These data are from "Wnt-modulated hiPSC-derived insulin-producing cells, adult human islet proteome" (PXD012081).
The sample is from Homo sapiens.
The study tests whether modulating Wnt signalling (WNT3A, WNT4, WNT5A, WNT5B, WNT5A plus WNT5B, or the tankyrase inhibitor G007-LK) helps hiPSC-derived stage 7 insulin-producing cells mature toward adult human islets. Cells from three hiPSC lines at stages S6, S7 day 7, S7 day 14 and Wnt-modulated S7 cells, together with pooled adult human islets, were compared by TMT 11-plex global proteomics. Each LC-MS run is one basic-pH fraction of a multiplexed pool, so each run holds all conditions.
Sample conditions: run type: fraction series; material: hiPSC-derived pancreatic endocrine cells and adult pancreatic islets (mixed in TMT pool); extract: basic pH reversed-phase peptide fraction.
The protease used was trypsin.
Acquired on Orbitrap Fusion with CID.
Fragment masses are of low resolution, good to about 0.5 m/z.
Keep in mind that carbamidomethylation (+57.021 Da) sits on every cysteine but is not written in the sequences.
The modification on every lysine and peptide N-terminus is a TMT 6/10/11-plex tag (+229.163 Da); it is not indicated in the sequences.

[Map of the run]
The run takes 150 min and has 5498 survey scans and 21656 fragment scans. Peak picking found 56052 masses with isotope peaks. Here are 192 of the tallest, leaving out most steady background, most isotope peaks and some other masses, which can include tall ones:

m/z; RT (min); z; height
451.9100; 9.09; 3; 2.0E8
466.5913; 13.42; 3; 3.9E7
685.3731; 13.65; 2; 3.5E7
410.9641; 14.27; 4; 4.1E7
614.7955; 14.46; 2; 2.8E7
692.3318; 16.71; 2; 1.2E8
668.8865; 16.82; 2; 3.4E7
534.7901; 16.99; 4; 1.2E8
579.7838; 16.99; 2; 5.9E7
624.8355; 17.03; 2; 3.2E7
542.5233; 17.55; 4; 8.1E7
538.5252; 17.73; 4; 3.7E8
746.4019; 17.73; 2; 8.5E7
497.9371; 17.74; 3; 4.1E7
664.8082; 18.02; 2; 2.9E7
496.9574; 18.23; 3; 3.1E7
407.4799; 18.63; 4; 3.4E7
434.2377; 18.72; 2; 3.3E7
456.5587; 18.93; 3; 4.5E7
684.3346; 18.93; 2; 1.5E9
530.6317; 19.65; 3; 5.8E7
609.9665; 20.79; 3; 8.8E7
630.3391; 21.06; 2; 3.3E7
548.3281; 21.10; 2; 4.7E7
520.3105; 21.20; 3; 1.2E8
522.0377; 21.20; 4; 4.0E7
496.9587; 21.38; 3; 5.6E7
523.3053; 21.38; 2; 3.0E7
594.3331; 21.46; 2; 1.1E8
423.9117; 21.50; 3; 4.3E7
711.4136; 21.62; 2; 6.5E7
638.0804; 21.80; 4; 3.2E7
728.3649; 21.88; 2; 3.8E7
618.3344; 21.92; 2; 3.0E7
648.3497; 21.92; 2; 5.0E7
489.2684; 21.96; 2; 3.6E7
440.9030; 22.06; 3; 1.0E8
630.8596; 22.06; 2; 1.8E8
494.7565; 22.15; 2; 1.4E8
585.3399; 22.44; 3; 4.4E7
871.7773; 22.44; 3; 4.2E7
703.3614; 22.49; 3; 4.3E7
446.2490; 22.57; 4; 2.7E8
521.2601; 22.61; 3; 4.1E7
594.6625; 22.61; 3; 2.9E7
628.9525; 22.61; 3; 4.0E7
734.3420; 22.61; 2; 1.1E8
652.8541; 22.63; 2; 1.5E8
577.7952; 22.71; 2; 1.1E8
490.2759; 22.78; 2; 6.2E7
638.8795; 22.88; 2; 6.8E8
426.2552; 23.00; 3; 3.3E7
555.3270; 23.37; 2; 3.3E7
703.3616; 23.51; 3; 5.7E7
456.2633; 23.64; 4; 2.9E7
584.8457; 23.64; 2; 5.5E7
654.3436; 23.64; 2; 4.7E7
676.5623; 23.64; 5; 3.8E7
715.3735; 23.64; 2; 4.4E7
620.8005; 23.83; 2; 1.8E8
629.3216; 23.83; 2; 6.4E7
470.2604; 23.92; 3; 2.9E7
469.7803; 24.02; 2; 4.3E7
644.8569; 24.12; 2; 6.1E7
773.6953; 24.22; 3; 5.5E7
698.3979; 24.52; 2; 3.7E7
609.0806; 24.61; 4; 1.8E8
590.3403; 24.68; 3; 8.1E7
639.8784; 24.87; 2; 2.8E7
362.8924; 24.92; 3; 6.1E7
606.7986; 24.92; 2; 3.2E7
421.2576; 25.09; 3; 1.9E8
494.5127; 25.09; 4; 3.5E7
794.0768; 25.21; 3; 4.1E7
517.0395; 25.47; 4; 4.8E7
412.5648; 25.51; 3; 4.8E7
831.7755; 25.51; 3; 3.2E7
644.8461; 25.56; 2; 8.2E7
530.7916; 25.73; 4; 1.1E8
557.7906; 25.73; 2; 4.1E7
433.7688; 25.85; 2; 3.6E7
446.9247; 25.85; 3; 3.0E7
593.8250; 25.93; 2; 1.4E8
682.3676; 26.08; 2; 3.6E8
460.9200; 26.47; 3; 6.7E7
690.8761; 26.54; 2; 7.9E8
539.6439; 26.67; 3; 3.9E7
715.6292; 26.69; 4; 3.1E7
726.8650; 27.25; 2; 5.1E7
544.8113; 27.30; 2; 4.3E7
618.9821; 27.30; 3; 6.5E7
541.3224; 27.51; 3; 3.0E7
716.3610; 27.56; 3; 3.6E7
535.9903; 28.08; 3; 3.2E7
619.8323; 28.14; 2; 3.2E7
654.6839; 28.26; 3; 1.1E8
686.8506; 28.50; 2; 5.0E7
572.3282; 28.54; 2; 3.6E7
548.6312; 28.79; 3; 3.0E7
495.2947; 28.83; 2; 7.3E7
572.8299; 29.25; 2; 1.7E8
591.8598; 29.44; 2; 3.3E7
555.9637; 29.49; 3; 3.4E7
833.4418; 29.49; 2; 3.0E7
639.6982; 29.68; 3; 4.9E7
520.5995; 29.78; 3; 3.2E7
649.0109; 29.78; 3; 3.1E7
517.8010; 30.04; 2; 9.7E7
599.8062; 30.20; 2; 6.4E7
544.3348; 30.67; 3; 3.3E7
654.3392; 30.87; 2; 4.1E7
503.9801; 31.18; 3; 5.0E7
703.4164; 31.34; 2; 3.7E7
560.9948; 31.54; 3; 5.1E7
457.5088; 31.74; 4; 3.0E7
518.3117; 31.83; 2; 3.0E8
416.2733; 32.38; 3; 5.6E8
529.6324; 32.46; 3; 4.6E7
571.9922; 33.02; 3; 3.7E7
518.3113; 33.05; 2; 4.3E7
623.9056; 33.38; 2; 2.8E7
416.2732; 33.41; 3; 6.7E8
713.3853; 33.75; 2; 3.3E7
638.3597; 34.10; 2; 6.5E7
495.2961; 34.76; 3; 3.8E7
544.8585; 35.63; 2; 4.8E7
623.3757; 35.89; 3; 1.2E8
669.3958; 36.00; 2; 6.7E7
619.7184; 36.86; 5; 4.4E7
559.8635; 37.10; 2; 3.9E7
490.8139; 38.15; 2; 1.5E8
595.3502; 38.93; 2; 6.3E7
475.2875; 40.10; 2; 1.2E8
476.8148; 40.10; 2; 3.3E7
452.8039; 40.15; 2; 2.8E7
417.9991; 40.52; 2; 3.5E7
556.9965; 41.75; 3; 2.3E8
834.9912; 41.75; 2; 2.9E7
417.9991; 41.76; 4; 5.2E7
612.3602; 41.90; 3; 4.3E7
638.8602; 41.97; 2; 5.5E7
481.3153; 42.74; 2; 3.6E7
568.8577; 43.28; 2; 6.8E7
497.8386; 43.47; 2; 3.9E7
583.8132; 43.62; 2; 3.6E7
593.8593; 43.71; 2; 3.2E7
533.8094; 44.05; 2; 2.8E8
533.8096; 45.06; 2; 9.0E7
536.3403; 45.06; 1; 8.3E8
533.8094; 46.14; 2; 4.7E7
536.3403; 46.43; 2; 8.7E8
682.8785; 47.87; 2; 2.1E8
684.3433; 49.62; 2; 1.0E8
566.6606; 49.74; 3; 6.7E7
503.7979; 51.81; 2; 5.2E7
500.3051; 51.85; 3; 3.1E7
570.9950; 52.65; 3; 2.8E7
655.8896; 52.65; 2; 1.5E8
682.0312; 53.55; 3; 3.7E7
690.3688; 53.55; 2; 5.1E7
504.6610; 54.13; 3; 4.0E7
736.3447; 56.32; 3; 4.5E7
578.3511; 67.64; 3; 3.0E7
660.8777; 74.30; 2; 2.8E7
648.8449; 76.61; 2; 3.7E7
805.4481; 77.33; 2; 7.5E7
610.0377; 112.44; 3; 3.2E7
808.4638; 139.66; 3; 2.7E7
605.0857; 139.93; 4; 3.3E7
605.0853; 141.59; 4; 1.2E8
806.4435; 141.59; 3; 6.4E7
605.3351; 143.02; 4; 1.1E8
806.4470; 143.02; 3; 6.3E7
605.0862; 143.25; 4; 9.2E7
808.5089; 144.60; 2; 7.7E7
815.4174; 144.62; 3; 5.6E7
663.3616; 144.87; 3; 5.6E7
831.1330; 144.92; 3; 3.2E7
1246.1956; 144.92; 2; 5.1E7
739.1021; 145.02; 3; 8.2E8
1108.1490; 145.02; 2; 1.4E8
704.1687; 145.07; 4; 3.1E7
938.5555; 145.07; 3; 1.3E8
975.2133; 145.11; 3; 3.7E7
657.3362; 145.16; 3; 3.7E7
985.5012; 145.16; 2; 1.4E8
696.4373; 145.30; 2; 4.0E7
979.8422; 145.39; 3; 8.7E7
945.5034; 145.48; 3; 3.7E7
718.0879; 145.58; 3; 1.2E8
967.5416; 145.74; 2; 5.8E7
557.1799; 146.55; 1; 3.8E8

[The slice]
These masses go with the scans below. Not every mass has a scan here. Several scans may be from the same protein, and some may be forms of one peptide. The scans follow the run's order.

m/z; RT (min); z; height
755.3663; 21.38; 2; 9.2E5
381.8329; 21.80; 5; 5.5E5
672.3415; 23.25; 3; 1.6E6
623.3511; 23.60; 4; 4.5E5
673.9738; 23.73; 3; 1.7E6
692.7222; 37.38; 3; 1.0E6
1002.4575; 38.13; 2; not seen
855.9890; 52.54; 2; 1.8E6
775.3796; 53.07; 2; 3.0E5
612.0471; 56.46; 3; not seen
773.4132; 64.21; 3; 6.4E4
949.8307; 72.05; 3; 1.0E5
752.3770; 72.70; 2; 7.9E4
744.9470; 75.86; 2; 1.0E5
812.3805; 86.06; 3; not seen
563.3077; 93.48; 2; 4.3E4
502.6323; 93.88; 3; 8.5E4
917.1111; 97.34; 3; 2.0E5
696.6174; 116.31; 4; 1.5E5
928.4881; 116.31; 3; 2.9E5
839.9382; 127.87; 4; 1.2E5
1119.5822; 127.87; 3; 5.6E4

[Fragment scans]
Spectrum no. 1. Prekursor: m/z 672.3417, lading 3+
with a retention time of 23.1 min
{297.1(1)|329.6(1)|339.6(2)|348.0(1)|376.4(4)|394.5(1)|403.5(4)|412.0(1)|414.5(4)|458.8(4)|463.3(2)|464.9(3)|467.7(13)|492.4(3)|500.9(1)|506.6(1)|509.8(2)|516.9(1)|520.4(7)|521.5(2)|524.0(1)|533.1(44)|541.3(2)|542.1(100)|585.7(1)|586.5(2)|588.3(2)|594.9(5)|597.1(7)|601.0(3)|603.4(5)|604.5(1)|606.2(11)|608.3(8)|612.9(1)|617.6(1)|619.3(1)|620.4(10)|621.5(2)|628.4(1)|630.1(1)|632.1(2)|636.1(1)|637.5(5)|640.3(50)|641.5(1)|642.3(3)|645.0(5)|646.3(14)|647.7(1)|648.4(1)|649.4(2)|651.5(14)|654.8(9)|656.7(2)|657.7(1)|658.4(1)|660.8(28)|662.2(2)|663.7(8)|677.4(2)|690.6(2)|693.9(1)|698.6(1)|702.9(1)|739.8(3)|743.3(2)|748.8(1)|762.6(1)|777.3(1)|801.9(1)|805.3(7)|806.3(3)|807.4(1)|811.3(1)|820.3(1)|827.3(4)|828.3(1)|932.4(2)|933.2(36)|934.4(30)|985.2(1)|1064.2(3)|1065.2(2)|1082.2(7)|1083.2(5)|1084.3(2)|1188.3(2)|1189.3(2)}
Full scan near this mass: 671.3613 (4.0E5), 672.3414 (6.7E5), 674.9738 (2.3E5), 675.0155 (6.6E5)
Candidate peptides:
- VYQGQQPGTCM[+15.9949]GSK (almost certain)
Source protein: Adenine DNA glycosylase (MUTYH, Q9UIF7)
Peak annotations: [(376.4, "y1 +K"), (463.3, "y2 +S"), (520.4, "y3 +G"), (827.3, "y5 +CM[+15.9949]"), (464.9, "y6++ +T"), (542.1, "y8++ +PG"), (606.2, "y9++ +Q"), (492.4, "b2 +VY"), (620.4, "b3 +Q"), (805.3, "b5 +GQ"), (933.2, "b6 +Q"), (467.7, "b6++"), (594.9, "b9++ +PGT"), (660.8, "y10-H2O++"), (533.1, "y8-H2O++ or y8-NH3++"), (521.5, "y3 M+1"), (621.5, "b3 M+1"), (806.3, "b5 M+1"), (828.3, "y5 M+1")]

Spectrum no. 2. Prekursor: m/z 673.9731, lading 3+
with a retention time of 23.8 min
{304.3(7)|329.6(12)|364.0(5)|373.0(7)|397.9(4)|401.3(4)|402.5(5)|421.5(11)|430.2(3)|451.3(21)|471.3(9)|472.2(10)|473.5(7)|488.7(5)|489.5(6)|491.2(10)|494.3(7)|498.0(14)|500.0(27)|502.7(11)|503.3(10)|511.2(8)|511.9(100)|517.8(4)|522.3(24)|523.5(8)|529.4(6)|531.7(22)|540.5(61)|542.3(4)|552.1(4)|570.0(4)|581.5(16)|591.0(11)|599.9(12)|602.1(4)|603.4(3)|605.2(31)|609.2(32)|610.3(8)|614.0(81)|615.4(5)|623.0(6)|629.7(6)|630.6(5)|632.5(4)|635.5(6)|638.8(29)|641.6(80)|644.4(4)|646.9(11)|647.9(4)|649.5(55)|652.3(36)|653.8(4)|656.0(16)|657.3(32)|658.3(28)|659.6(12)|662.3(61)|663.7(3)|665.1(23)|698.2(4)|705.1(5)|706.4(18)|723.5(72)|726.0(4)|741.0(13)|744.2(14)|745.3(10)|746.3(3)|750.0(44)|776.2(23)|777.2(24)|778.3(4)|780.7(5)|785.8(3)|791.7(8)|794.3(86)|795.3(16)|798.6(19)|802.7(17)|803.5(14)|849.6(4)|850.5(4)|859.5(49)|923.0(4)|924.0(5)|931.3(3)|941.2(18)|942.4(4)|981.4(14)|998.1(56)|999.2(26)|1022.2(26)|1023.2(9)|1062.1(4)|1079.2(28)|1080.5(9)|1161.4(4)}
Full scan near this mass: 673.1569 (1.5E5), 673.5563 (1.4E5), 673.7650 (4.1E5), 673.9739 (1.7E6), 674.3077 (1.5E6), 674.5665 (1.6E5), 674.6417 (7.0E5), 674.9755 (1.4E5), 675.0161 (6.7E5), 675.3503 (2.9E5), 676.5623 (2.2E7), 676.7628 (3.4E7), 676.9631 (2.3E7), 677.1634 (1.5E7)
Candidate peptides:
- GNAGQSN[+0.9840]YGFANSAM[+15.9949]ER (more likely than not)
- GNAGQ[+0.9840]SNYGFANSAM[+15.9949]ER (less likely)
The peaks do not settle the modification site.
Source protein: Fatty acid synthase (FASN, P49327)
Peak annotations under the best match: [(304.3, "y2 +ER"), (451.3, "y3 +M[+15.9949]"), (522.3, "y4 +A"), (609.2, "y5 +S"), (723.5, "y6 +N"), (794.3, "y7 +A"), (941.2, "y8 +F"), (471.3, "y8++"), (500.0, "y9++ +G"), (1161.4, "y10 +Y"), (581.5, "y10++"), (638.8, "y11++ +N[+0.9840]"), (401.3, "b2 +GN"), (472.2, "b3 +A"), (529.4, "b4 +G"), (657.3, "b5 +Q"), (744.2, "b6 +S"), (859.5, "b7 +N[+0.9840]"), (511.9, "b8++ +Y"), (540.5, "b9++ +G"), (614.0, "b10++ +F"), (649.5, "b11++ +A"), (706.4, "b12++ +N"), (750.0, "b13++ +S"), (511.2, "b4-H2O"), (502.7, "b8-H2O++"), (741.0, "b13-H2O++"), (776.2, "y7-H2O or b14-H2O++"), (610.3, "y5 M+1"), (795.3, "y7 M+1"), (942.4, "y8 M+1")]

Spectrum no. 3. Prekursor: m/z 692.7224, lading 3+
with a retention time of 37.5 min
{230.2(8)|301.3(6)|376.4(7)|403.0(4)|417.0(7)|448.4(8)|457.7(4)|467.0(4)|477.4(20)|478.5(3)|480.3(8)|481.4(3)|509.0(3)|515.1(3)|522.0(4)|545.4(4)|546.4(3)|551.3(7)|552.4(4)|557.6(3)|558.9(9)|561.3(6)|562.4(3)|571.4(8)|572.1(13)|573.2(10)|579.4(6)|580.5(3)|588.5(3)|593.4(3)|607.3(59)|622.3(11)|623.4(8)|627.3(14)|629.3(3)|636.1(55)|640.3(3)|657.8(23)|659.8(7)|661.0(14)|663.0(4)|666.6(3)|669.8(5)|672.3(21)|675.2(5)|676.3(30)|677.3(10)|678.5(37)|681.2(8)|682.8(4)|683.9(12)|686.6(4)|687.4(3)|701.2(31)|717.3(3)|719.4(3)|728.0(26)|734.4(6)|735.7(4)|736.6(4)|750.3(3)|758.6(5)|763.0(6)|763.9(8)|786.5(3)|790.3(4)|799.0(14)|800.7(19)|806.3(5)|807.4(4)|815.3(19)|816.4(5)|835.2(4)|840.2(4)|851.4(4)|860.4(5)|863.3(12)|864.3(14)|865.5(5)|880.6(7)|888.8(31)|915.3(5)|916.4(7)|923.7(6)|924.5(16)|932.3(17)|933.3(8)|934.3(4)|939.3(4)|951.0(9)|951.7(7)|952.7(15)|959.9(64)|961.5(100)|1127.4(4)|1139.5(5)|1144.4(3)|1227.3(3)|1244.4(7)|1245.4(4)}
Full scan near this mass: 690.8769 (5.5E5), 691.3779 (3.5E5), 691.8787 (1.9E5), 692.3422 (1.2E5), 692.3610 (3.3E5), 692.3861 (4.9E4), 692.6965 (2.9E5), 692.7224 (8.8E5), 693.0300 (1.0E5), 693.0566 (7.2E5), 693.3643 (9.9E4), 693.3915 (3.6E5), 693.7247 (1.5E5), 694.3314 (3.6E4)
Candidate peptides:
- AFLDRPSQPTQETK (almost certain)
Source protein: Thioredoxin-interacting protein (TXNIP, Q9H3M7)
Peak annotations: [(376.4, "y1 +K"), (477.4, "y2 +T"), (734.4, "y4 +QE"), (932.3, "y6 +PT"), (701.2, "y10++"), (888.8, "y13++ +FLD"), (301.3, "b1 +A"), (448.4, "b2 +F"), (561.3, "b3 +L"), (676.3, "b4 +D"), (672.3, "b10++"), (800.7, "b12++ +QE"), (815.3, "y12++ or b5-NH3"), (478.5, "y2 M+1"), (677.3, "b4 M+1"), (933.3, "y6 M+1")]

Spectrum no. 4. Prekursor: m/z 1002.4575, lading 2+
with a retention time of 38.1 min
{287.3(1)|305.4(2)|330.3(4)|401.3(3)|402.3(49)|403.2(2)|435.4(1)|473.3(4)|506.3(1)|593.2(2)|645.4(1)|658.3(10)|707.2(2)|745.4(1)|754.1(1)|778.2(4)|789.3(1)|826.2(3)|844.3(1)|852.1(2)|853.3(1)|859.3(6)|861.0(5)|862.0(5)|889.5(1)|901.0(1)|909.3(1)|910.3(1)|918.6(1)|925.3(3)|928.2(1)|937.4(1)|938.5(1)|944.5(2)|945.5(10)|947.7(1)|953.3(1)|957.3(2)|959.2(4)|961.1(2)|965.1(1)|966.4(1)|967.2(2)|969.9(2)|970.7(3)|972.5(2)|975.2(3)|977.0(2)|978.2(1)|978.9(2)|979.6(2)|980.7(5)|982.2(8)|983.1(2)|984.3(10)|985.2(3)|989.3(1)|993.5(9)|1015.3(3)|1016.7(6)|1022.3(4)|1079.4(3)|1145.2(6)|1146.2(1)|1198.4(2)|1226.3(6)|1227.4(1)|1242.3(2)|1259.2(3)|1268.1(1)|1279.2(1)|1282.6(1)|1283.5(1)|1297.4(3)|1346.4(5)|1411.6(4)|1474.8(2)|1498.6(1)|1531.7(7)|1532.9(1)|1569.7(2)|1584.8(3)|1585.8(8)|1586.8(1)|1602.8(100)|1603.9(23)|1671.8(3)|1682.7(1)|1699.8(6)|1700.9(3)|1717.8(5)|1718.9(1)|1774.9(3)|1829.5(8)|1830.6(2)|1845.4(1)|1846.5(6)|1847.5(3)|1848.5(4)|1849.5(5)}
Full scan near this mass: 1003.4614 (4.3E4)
Candidate peptides:
- GN[+0.9840]AGQSNYGFANSAMER (highly likely)
Source protein: Fatty acid synthase (FASN, P49327)
Peak annotations: [(778.2, "y7"), (925.3, "y8 +F"), (982.2, "y9 +G"), (1145.2, "y10 +Y"), (1259.2, "y11 +N"), (1346.4, "y12 +S"), (1602.8, "y15 +AGQ"), (402.3, "b2 +GN[+0.9840]"), (473.3, "b3 +A"), (658.3, "b5 +GQ"), (859.3, "b7 +SN"), (1022.3, "b8 +Y"), (1079.4, "b9 +G"), (1226.3, "b10 +F"), (1297.4, "b11 +A"), (1411.6, "b12 +N"), (1829.5, "b16"), (993.5, "precursor-H2O++"), (403.2, "b2 M+1"), (983.1, "y9 M+1"), (1146.2, "y10 M+1"), (1227.4, "b10 M+1"), (1603.9, "y15 M+1"), (1830.6, "b16 M+1")]

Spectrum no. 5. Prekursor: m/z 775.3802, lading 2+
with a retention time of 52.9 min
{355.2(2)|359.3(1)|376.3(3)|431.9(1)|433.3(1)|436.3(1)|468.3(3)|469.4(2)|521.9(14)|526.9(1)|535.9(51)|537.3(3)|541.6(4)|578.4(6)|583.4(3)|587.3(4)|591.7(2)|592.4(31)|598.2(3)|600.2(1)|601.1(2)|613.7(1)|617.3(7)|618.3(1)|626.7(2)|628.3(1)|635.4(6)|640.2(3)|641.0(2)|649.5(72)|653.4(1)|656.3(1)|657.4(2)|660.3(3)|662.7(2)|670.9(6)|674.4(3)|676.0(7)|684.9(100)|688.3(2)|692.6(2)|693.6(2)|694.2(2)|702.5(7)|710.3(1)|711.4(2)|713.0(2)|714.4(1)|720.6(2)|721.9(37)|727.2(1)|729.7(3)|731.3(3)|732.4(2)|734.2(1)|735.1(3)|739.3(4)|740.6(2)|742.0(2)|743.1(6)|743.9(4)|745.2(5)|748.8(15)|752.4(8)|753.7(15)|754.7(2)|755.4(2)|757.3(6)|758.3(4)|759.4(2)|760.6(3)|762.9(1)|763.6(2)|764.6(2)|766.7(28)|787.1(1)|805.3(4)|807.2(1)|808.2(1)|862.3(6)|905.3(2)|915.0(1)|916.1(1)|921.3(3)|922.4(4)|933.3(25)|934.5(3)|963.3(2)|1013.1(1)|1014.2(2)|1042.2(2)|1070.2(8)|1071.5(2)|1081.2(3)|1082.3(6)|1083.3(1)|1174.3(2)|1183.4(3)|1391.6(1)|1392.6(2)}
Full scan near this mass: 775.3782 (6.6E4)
Candidate peptides:
- EVESMGAHLNAY (almost certain)
Source protein: Cytochrome b-c1 complex subunit 1, mitochondrial (UQCRC1, P31930)
Peak annotations: [(617.3, "y5"), (745.2, "y7 +GA"), (963.3, "y9 +SM"), (674.4, "b4"), (805.3, "b5 +M"), (862.3, "b6 +G"), (933.3, "b7 +A"), (535.9, "b8++ +H"), (1183.4, "b9 +L"), (592.4, "b9++"), (649.5, "b10++ +N"), (684.9, "b11++ +A"), (618.3, "y5 M+1")]

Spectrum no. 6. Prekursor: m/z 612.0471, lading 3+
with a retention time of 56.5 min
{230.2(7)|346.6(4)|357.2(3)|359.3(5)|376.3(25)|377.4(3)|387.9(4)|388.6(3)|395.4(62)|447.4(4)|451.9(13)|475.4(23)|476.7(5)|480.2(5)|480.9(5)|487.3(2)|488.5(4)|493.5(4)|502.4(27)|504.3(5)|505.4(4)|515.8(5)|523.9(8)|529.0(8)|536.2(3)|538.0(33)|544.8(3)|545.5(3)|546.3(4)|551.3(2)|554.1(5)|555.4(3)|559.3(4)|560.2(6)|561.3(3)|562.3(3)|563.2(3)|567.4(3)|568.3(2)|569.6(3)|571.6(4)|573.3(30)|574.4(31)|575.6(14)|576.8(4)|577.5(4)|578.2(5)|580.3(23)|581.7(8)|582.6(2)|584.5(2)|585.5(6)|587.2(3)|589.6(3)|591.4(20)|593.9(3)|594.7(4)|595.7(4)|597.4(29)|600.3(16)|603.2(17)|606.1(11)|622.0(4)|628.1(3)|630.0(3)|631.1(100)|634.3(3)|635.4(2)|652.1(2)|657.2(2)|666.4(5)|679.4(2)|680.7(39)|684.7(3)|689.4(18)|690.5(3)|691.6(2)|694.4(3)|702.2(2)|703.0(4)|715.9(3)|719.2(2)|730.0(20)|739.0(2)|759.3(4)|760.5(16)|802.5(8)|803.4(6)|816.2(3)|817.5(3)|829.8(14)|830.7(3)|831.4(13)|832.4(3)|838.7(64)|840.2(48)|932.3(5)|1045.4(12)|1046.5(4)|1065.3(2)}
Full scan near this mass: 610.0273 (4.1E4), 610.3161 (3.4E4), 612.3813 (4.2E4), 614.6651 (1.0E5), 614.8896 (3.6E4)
Candidate peptides:
- SKDLTAADVVK (almost certain)
Source protein: RalA-binding protein 1 (RALBP1, Q15311)
Peak annotations: [(376.3, "y1 +K"), (475.4, "y2 +V"), (574.4, "y3 +V"), (689.4, "y4 +D"), (760.5, "y5 +A"), (831.4, "y6 +A"), (1045.4, "y8 +LT"), (395.4, "b3++ +SKD"), (451.9, "b4++ +L"), (502.4, "b5++ +T"), (538.0, "b6++ +A"), (573.3, "b7++ +A"), (631.1, "b8++ +D"), (680.7, "b9++ +V"), (730.0, "b10++ +V"), (606.1, "precursor-H2O+++"), (377.4, "y1 M+1"), (690.5, "y4 M+1"), (832.4, "y6 M+1"), (1046.5, "y8 M+1")]

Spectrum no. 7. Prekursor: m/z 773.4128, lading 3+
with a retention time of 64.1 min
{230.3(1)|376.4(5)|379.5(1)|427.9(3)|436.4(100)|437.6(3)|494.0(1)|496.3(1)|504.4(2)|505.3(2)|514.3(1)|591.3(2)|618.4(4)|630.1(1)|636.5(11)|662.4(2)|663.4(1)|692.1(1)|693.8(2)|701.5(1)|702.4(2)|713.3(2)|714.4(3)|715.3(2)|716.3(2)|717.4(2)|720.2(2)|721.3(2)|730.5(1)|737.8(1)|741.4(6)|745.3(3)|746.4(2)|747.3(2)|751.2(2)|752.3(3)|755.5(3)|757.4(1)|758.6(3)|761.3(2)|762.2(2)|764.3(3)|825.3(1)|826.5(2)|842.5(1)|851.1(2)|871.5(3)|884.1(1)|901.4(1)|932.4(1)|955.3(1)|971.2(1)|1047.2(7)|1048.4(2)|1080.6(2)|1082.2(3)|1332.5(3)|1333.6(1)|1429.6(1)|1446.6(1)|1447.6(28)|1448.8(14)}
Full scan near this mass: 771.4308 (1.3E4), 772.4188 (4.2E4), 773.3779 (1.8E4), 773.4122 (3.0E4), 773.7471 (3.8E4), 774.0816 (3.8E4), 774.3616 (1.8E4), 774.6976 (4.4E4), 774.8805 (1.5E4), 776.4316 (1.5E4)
Candidate peptides:
- SLSGTQEDGLDDPRLEK (almost certain)
Source protein: Alpha-2-macroglobulin receptor-associated protein (LRPAP1, P30533)
Peak annotations: [(376.4, "y1 +K"), (505.3, "y2 +E"), (618.4, "y3 +L"), (871.5, "y5 +PR"), (436.4, "y5++"), (636.5, "y9++"), (758.6, "y11++ +ED"), (1332.5, "b11"), (1447.6, "b12 +D"), (1333.6, "b11 M+1"), (1448.8, "b12 M+1")]

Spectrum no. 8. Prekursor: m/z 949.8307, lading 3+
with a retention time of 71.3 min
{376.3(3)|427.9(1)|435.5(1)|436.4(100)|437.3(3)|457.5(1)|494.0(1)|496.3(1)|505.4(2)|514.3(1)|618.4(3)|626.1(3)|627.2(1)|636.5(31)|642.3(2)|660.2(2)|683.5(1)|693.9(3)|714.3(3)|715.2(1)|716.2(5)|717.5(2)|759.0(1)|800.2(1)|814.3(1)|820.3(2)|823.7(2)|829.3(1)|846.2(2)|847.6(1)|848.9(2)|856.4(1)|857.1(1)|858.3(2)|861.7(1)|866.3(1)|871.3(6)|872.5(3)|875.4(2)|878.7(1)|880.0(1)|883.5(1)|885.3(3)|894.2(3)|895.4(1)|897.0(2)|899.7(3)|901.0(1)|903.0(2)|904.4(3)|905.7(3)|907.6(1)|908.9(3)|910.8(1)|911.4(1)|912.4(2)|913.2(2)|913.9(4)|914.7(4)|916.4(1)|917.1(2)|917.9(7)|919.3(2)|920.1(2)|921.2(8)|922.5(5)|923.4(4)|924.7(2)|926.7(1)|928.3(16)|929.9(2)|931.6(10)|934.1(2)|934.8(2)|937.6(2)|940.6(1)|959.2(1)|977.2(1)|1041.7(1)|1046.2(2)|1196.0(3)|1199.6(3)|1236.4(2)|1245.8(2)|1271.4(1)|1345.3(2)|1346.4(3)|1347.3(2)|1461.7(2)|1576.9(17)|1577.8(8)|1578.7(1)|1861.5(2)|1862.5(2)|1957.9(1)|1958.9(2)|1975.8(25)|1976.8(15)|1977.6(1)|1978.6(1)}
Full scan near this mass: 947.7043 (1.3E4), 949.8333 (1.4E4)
Relative to scan 7, the neutral mass is about 529.25 Da heavier. The peaks in common include scan 7's y1, y3, y5++ and y9++.
Candidate peptides:
- QVTSNSLSGTQEDGLDDPRLEK (almost certain)
Source protein: Alpha-2-macroglobulin receptor-associated protein (LRPAP1, P30533)
Peak annotations: [(376.3, "y1 +K"), (618.4, "y3 +LE"), (436.4, "y5++ +PR"), (636.5, "y9++"), (693.9, "y10++ +D"), (1196.0, "y20++"), (1245.8, "y21++ +V"), (846.2, "b6"), (1461.7, "b12"), (1576.9, "b13 +D"), (931.6, "b16++ +GLD"), (1577.8, "b13 M+1")]

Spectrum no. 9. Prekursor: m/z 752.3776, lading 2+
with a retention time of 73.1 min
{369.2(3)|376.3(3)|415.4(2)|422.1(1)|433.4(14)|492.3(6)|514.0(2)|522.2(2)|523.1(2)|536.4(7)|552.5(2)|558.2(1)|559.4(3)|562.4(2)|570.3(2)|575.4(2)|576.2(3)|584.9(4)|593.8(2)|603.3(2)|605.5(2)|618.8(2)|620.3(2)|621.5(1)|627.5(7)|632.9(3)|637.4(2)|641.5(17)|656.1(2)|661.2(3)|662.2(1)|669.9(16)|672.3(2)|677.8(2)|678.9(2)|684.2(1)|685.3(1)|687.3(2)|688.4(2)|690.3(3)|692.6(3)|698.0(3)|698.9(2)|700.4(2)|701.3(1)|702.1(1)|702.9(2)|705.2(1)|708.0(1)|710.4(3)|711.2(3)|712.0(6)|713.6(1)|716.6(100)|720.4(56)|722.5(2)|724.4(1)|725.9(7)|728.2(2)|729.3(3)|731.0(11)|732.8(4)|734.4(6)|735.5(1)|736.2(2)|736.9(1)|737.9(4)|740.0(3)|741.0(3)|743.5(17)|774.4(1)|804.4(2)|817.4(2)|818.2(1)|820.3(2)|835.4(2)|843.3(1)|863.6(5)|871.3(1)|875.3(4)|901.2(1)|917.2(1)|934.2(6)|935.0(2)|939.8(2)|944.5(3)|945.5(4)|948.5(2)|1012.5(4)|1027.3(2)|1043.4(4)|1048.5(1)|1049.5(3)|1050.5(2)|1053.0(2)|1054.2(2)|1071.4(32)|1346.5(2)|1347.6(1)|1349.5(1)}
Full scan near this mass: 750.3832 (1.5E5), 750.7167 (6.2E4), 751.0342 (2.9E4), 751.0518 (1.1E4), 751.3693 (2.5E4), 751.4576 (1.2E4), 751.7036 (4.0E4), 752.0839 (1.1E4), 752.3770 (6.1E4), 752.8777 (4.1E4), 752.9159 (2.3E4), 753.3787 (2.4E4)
Candidate peptides:
- FDLSQNHPLGM[+15.9949] (almost certain)
Source protein: Fatty acid synthase (FASN, P49327)
Peak annotations: [(433.4, "y4"), (570.3, "y5 +H"), (1012.5, "y9"), (492.3, "b2 +FD"), (1071.4, "b7"), (641.5, "b9++ +PL"), (669.9, "b10++ +G"), (743.5, "precursor-H2O++")]

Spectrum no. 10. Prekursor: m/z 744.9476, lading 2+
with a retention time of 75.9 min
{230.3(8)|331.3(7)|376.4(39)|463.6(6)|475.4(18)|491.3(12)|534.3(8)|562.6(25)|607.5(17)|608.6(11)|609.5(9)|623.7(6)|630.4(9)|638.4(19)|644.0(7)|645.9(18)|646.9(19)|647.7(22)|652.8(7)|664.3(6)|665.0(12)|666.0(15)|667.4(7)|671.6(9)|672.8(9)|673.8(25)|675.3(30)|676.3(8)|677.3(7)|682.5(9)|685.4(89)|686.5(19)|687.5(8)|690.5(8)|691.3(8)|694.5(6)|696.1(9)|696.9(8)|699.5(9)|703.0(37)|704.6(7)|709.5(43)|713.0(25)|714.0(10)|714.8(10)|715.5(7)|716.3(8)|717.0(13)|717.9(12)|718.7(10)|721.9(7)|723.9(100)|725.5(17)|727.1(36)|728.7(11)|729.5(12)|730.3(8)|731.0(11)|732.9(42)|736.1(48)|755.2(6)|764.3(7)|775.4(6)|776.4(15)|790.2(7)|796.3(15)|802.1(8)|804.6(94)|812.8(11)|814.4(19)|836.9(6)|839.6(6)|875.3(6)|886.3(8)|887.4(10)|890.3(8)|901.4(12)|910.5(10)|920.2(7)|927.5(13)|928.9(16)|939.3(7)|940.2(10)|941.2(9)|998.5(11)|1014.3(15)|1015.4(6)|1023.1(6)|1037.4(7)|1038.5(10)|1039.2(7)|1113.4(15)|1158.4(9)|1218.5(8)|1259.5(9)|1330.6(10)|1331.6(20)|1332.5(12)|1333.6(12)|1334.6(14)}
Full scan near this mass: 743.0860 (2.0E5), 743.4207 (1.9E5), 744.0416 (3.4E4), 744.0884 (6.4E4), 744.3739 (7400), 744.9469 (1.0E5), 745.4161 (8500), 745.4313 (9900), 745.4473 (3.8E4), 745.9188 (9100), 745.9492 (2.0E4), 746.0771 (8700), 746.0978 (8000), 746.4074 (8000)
Candidate peptides:
- TCALEPIVK (almost certain)
Source protein: GATOR1 complex protein NPRL2 (NPRL2, Q8WTW4)
Peak annotations: [(376.4, "y1 +K"), (475.4, "y2 +V"), (685.4, "y4 +PI"), (814.4, "y5 +E"), (927.5, "y6 +L"), (331.3, "b1 +T"), (491.3, "b2 +C"), (562.6, "b3 +A"), (675.3, "b4 +L"), (804.6, "b5 +E"), (901.4, "b6 +P"), (534.3, "a3"), (736.1, "precursor-H2O++"), (676.3, "b4 M+1"), (686.5, "y4 M+1")]

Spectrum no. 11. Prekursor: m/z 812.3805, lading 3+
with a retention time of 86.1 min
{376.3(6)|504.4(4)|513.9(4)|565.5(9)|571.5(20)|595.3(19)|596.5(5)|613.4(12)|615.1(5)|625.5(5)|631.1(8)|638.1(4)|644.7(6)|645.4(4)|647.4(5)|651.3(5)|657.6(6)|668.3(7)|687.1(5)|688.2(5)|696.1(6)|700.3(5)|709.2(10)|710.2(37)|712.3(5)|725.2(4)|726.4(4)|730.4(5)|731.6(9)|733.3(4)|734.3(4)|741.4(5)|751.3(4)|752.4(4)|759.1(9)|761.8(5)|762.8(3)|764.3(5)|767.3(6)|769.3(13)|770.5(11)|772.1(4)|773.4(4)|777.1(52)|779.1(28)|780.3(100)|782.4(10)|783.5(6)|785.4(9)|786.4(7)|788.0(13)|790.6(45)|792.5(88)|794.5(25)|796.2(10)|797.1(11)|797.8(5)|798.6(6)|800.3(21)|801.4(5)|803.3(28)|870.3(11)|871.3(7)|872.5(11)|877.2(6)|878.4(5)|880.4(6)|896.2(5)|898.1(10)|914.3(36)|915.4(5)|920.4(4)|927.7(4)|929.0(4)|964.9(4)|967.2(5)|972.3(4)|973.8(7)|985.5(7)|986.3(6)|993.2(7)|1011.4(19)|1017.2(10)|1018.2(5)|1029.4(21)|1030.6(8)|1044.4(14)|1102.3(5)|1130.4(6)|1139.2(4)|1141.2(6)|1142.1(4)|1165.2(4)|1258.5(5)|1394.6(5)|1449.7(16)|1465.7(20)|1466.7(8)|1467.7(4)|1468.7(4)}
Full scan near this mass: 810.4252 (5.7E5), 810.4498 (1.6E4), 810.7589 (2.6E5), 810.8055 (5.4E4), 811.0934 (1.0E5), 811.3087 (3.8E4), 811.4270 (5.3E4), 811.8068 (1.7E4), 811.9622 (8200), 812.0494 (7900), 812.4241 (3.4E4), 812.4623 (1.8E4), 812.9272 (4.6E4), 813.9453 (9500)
Candidate peptides:
- HWDQDDDFEFTGSHLTVR at M+1 (almost certain)
Source protein: Lysine-specific histone demethylase 1A (KDM1A, O60341)
Peak annotations: [(712.3, "y6"), (769.3, "y7 +G"), (870.3, "y8 +T"), (647.4, "y11++ +FEF"), (668.3, "b3 +HWD"), (796.2, "b4 +Q"), (571.5, "b7++ +DDD"), (709.2, "b9++ +FE"), (871.3, "y8 M+1")]

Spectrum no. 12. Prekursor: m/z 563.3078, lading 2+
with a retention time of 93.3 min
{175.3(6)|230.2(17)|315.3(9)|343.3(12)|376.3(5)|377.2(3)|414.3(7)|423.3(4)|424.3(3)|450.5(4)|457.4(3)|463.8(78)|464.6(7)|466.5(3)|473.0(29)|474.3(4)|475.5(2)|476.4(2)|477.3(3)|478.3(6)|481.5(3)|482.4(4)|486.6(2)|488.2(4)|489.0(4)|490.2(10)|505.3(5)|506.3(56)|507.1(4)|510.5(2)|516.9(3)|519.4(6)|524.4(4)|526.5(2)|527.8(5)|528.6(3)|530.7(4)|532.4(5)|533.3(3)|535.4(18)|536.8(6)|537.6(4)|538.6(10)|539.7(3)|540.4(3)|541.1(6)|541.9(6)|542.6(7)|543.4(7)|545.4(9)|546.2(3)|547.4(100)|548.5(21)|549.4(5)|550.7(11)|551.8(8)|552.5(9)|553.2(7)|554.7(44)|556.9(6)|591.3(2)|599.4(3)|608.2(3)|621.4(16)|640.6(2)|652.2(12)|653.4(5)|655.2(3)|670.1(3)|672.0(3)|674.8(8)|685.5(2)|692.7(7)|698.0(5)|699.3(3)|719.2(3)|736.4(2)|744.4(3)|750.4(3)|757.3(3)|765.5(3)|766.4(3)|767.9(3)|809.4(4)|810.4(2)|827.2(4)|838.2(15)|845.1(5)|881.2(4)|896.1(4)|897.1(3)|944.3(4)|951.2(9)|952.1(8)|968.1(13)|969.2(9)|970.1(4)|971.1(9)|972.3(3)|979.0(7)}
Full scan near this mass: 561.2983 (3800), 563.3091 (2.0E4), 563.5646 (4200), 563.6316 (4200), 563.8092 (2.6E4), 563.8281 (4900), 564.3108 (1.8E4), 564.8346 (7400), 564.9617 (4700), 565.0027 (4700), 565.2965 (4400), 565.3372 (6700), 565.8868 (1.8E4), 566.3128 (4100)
Candidate peptides:
- SGMFWLR (highly likely)
Source protein: Cytochrome b-c1 complex subunit 1, mitochondrial (UQCRC1, P31930)
Peak annotations: [(474.3, "y3 +WLR"), (621.4, "y4 +F"), (809.4, "y6 +GM"), (652.2, "b4"), (838.2, "b5 +W"), (951.2, "b6 +L"), (653.4, "b4 M+1"), (810.4, "y6 M+1")]

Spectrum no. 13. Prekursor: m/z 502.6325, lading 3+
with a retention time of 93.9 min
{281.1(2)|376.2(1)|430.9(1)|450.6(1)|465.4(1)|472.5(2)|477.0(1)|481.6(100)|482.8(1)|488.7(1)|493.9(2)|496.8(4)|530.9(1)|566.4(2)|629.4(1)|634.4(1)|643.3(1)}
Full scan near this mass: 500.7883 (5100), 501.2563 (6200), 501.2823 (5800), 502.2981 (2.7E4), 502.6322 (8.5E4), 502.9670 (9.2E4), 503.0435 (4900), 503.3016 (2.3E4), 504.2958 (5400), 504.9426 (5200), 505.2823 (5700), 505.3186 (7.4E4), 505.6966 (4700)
Candidate peptides: none found

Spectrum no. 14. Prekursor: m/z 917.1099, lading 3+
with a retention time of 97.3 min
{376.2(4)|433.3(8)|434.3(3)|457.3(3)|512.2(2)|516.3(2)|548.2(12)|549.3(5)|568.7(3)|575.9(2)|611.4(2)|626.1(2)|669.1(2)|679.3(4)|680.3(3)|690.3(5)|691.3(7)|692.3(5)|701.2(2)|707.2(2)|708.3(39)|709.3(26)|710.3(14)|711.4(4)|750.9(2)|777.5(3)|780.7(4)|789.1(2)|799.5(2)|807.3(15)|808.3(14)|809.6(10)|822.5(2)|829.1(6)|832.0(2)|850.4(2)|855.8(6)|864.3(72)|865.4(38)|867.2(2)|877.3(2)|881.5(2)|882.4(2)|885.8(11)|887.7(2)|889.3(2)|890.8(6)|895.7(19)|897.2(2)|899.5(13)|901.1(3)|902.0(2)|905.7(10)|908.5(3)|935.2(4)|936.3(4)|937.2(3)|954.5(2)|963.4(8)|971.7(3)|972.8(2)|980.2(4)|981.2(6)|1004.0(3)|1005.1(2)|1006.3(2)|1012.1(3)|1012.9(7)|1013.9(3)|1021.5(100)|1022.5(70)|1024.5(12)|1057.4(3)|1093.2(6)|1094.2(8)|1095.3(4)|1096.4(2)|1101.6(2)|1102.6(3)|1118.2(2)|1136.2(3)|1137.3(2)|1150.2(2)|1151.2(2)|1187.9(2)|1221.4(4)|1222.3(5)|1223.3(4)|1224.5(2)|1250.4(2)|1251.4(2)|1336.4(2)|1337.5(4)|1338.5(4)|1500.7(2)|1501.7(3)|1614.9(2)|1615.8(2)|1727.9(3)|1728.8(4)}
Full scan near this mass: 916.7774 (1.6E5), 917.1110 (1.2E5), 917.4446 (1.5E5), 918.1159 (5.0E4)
Candidate peptides:
- TGGAYGEDLGADYN[+0.9840]LSQVCDGK (about even)
Source protein: Fatty acid synthase (FASN, P49327), if the peptide is right
Peak annotations: [(376.2, "y1 +K"), (433.3, "y2 +G"), (548.2, "y3 +D"), (708.3, "y4 +C"), (807.3, "y5 +V"), (829.1, "y13++"), (885.8, "y14++ +L"), (516.3, "b4"), (679.3, "b5 +Y"), (1336.4, "b12"), (1727.9, "b15 +YN[+0.9840]L"), (864.3, "b15++"), (1021.5, "b18++ +SQV"), (1101.6, "b19++ +C"), (690.3, "y4-H2O"), (691.3, "y4-NH3"), (434.3, "y2 M+1"), (549.3, "y3 M+1"), (1728.8, "b15 M+1")]

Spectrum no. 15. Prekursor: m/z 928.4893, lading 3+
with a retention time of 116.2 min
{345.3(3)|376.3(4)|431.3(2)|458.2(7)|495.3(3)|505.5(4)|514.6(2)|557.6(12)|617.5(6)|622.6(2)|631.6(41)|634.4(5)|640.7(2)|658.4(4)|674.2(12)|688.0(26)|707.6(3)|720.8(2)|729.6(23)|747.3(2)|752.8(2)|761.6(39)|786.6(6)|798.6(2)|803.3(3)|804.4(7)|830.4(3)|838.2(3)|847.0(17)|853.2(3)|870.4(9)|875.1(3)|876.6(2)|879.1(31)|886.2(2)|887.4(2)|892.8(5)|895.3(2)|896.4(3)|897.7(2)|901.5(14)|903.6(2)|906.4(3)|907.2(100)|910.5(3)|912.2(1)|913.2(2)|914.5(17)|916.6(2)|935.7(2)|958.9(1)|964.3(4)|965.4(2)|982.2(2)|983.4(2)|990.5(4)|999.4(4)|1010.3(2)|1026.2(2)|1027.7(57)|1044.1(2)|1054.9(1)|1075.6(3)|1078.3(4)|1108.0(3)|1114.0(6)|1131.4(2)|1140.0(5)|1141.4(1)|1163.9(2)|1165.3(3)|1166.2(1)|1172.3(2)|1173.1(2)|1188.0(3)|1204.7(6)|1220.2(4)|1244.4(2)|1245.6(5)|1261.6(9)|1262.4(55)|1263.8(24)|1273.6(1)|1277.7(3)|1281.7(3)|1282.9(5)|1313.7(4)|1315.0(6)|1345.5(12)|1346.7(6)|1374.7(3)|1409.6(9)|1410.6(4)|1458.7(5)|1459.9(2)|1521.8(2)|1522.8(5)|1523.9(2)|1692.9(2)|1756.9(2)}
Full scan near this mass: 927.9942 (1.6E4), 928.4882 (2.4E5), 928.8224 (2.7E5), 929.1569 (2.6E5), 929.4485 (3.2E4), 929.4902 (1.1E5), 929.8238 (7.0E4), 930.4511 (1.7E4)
Candidate peptides:
- DLVTQQLPHLM[+15.9949]PSNCGLEEK (almost certain)
Source protein: Protein S100-A14 (S100A14, Q9HCY8)
Peak annotations: [(376.3, "y1 +K"), (634.4, "y3 +EE"), (747.3, "y4 +L"), (804.4, "y5 +G"), (1262.4, "y9"), (1409.6, "y10 +M[+15.9949]"), (1522.8, "y11 +L"), (830.4, "y12++ +H"), (1756.9, "y13 +P"), (879.1, "y13++"), (1114.0, "y17++"), (1220.2, "y19++ +LV"), (345.3, "b1 +D"), (458.2, "b2 +L"), (658.4, "b4 +VT"), (914.5, "b6 +QQ"), (1027.7, "b7 +L"), (1261.6, "b9 +PH"), (1374.7, "b10 +L"), (688.0, "b10++"), (1521.8, "b11 +M[+15.9949]"), (910.5, "b14++ +PSN"), (1075.6, "b17++ +CGL"), (1140.0, "b18++ +E"), (1204.7, "b19++ +E"), (1245.6, "y9-NH3"), (896.4, "b6-H2O"), (901.5, "b14-H2O++"), (631.6, "b9++ or y9++"), (761.6, "b11++ or y11++"), (870.4, "y13-NH3++ or y13-H2O++"), (1410.6, "y10 M+1"), (1523.9, "y11 M+1")]

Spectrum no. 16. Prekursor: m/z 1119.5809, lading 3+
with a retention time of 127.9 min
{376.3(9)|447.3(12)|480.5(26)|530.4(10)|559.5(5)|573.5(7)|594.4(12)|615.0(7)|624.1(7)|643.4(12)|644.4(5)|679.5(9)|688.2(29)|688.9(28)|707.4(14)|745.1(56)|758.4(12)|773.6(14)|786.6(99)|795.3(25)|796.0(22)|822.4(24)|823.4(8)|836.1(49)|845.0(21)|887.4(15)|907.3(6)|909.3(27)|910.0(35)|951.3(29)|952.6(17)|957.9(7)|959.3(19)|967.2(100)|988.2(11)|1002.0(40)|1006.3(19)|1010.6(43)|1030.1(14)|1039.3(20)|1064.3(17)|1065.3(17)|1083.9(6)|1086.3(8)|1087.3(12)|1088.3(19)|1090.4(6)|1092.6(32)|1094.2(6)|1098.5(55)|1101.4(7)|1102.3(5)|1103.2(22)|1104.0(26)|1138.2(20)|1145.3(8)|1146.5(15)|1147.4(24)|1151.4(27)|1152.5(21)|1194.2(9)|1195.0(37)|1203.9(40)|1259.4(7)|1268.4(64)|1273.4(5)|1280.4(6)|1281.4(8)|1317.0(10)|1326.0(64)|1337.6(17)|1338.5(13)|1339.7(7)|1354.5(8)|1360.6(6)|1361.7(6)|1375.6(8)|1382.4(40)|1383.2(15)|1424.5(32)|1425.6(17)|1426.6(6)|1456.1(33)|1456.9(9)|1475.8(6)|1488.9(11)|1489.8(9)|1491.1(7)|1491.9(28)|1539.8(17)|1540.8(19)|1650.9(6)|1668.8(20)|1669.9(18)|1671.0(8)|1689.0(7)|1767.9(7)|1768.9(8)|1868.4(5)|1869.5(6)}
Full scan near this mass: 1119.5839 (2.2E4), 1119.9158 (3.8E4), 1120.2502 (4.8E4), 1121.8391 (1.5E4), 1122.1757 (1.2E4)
Candidate peptides:
- KQEDSVTELTVEDSGESLEDLM[+15.9949]AK (almost certain)
Source protein: Ubiquitin-like modifier-activating enzyme 5 (UBA5, Q9GZZ9)
Peak annotations: [(376.3, "y1 +K"), (447.3, "y2 +A"), (594.4, "y3 +M[+15.9949]"), (707.4, "y4 +L"), (822.4, "y5 +D"), (951.3, "y6 +E"), (1064.3, "y7 +L"), (1151.4, "y8 +S"), (1280.4, "y9 +E"), (1337.6, "y10 +G"), (1424.5, "y11 +S"), (1539.8, "y12 +D"), (1767.9, "y14 +VE"), (959.3, "b4"), (480.5, "b4++"), (1145.3, "b6 +SV"), (1375.6, "b8 +TE"), (688.2, "b8++"), (1488.9, "b9 +L"), (745.1, "b9++"), (795.3, "b10++ +T"), (1689.0, "b11 +V"), (845.0, "b11++"), (909.3, "b12++ +E"), (967.2, "b13++ +D"), (1010.6, "b14++ +S"), (1039.3, "b15++ +G"), (1104.0, "b16++ +E"), (1203.9, "b18++ +SL"), (1268.4, "b19++ +E"), (1326.0, "b20++ +D"), (1382.4, "b21++ +L"), (1456.1, "b22++ +M[+15.9949]"), (1491.1, "b23++ +A"), (957.9, "b13-H2O++"), (1030.1, "b15-H2O++"), (1138.2, "b17-H2O++"), (823.4, "y5 M+1"), (1152.5, "y8 M+1"), (1338.5, "y10 M+1"), (1425.6, "y11 M+1"), (1489.8, "b9 M+1"), (1540.8, "y12 M+1"), (1768.9, "y14 M+1")]

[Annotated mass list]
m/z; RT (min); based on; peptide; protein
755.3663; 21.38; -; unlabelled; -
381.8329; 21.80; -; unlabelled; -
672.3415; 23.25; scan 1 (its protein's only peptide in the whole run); VYQGQQPGTCM[+15.9949]GSK; MUTYH (rests on one peptide)
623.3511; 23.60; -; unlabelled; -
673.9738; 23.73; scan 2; GNAGQSN[+0.9840]YGFANSAM[+15.9949]ER (site uncertain); FASN
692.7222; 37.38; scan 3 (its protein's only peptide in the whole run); AFLDRPSQPTQETK; TXNIP (rests on one peptide)
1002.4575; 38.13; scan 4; GN[+0.9840]AGQSNYGFANSAMER; FASN
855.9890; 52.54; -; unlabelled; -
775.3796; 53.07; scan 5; EVESMGAHLNAY; UQCRC1
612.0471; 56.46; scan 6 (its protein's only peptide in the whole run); SKDLTAADVVK; RALBP1 (rests on one peptide)
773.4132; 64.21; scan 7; SLSGTQEDGLDDPRLEK; LRPAP1
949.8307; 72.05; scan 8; QVTSNSLSGTQEDGLDDPRLEK; LRPAP1
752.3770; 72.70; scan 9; FDLSQNHPLGM[+15.9949]; FASN
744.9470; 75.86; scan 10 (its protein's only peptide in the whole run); TCALEPIVK; NPRL2 (rests on one peptide)
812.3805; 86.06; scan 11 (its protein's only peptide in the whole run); HWDQDDDFEFTGSHLTVR at M+1; KDM1A (rests on one peptide)
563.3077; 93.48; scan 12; SGMFWLR; UQCRC1
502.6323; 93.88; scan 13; unlabelled; -
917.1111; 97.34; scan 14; TGGAYGEDLGADYN[+0.9840]LSQVCDGK (only a guess); FASN, if the peptide is right
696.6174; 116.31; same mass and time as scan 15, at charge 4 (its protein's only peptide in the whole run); DLVTQQLPHLM[+15.9949]PSNCGLEEK; S100A14 (rests on one peptide)
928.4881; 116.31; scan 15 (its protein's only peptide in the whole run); DLVTQQLPHLM[+15.9949]PSNCGLEEK; S100A14 (rests on one peptide)
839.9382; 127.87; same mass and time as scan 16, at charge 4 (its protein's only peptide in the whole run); KQEDSVTELTVEDSGESLEDLM[+15.9949]AK; UBA5 (rests on one peptide)
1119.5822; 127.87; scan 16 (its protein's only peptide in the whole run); KQEDSVTELTVEDSGESLEDLM[+15.9949]AK; UBA5 (rests on one peptide)

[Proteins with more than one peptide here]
- Scans 2, 4 and 9: 2 peptides of Fatty acid synthase (FASN, P49327). These scans cover residues 1772-1782 and 2027-2043 of its 2511 residues. Scan 14 may belong here too.
- Scans 5 and 12: 2 peptides of Cytochrome b-c1 complex subunit 1, mitochondrial (UQCRC1, P31930). These scans cover residues 112-123 and 473-479 of its 480 residues.
- Scans 7 and 8: 2 peptides of Alpha-2-macroglobulin receptor-associated protein (LRPAP1, P30533). These scans cover residues 132-153 of its 357 residues.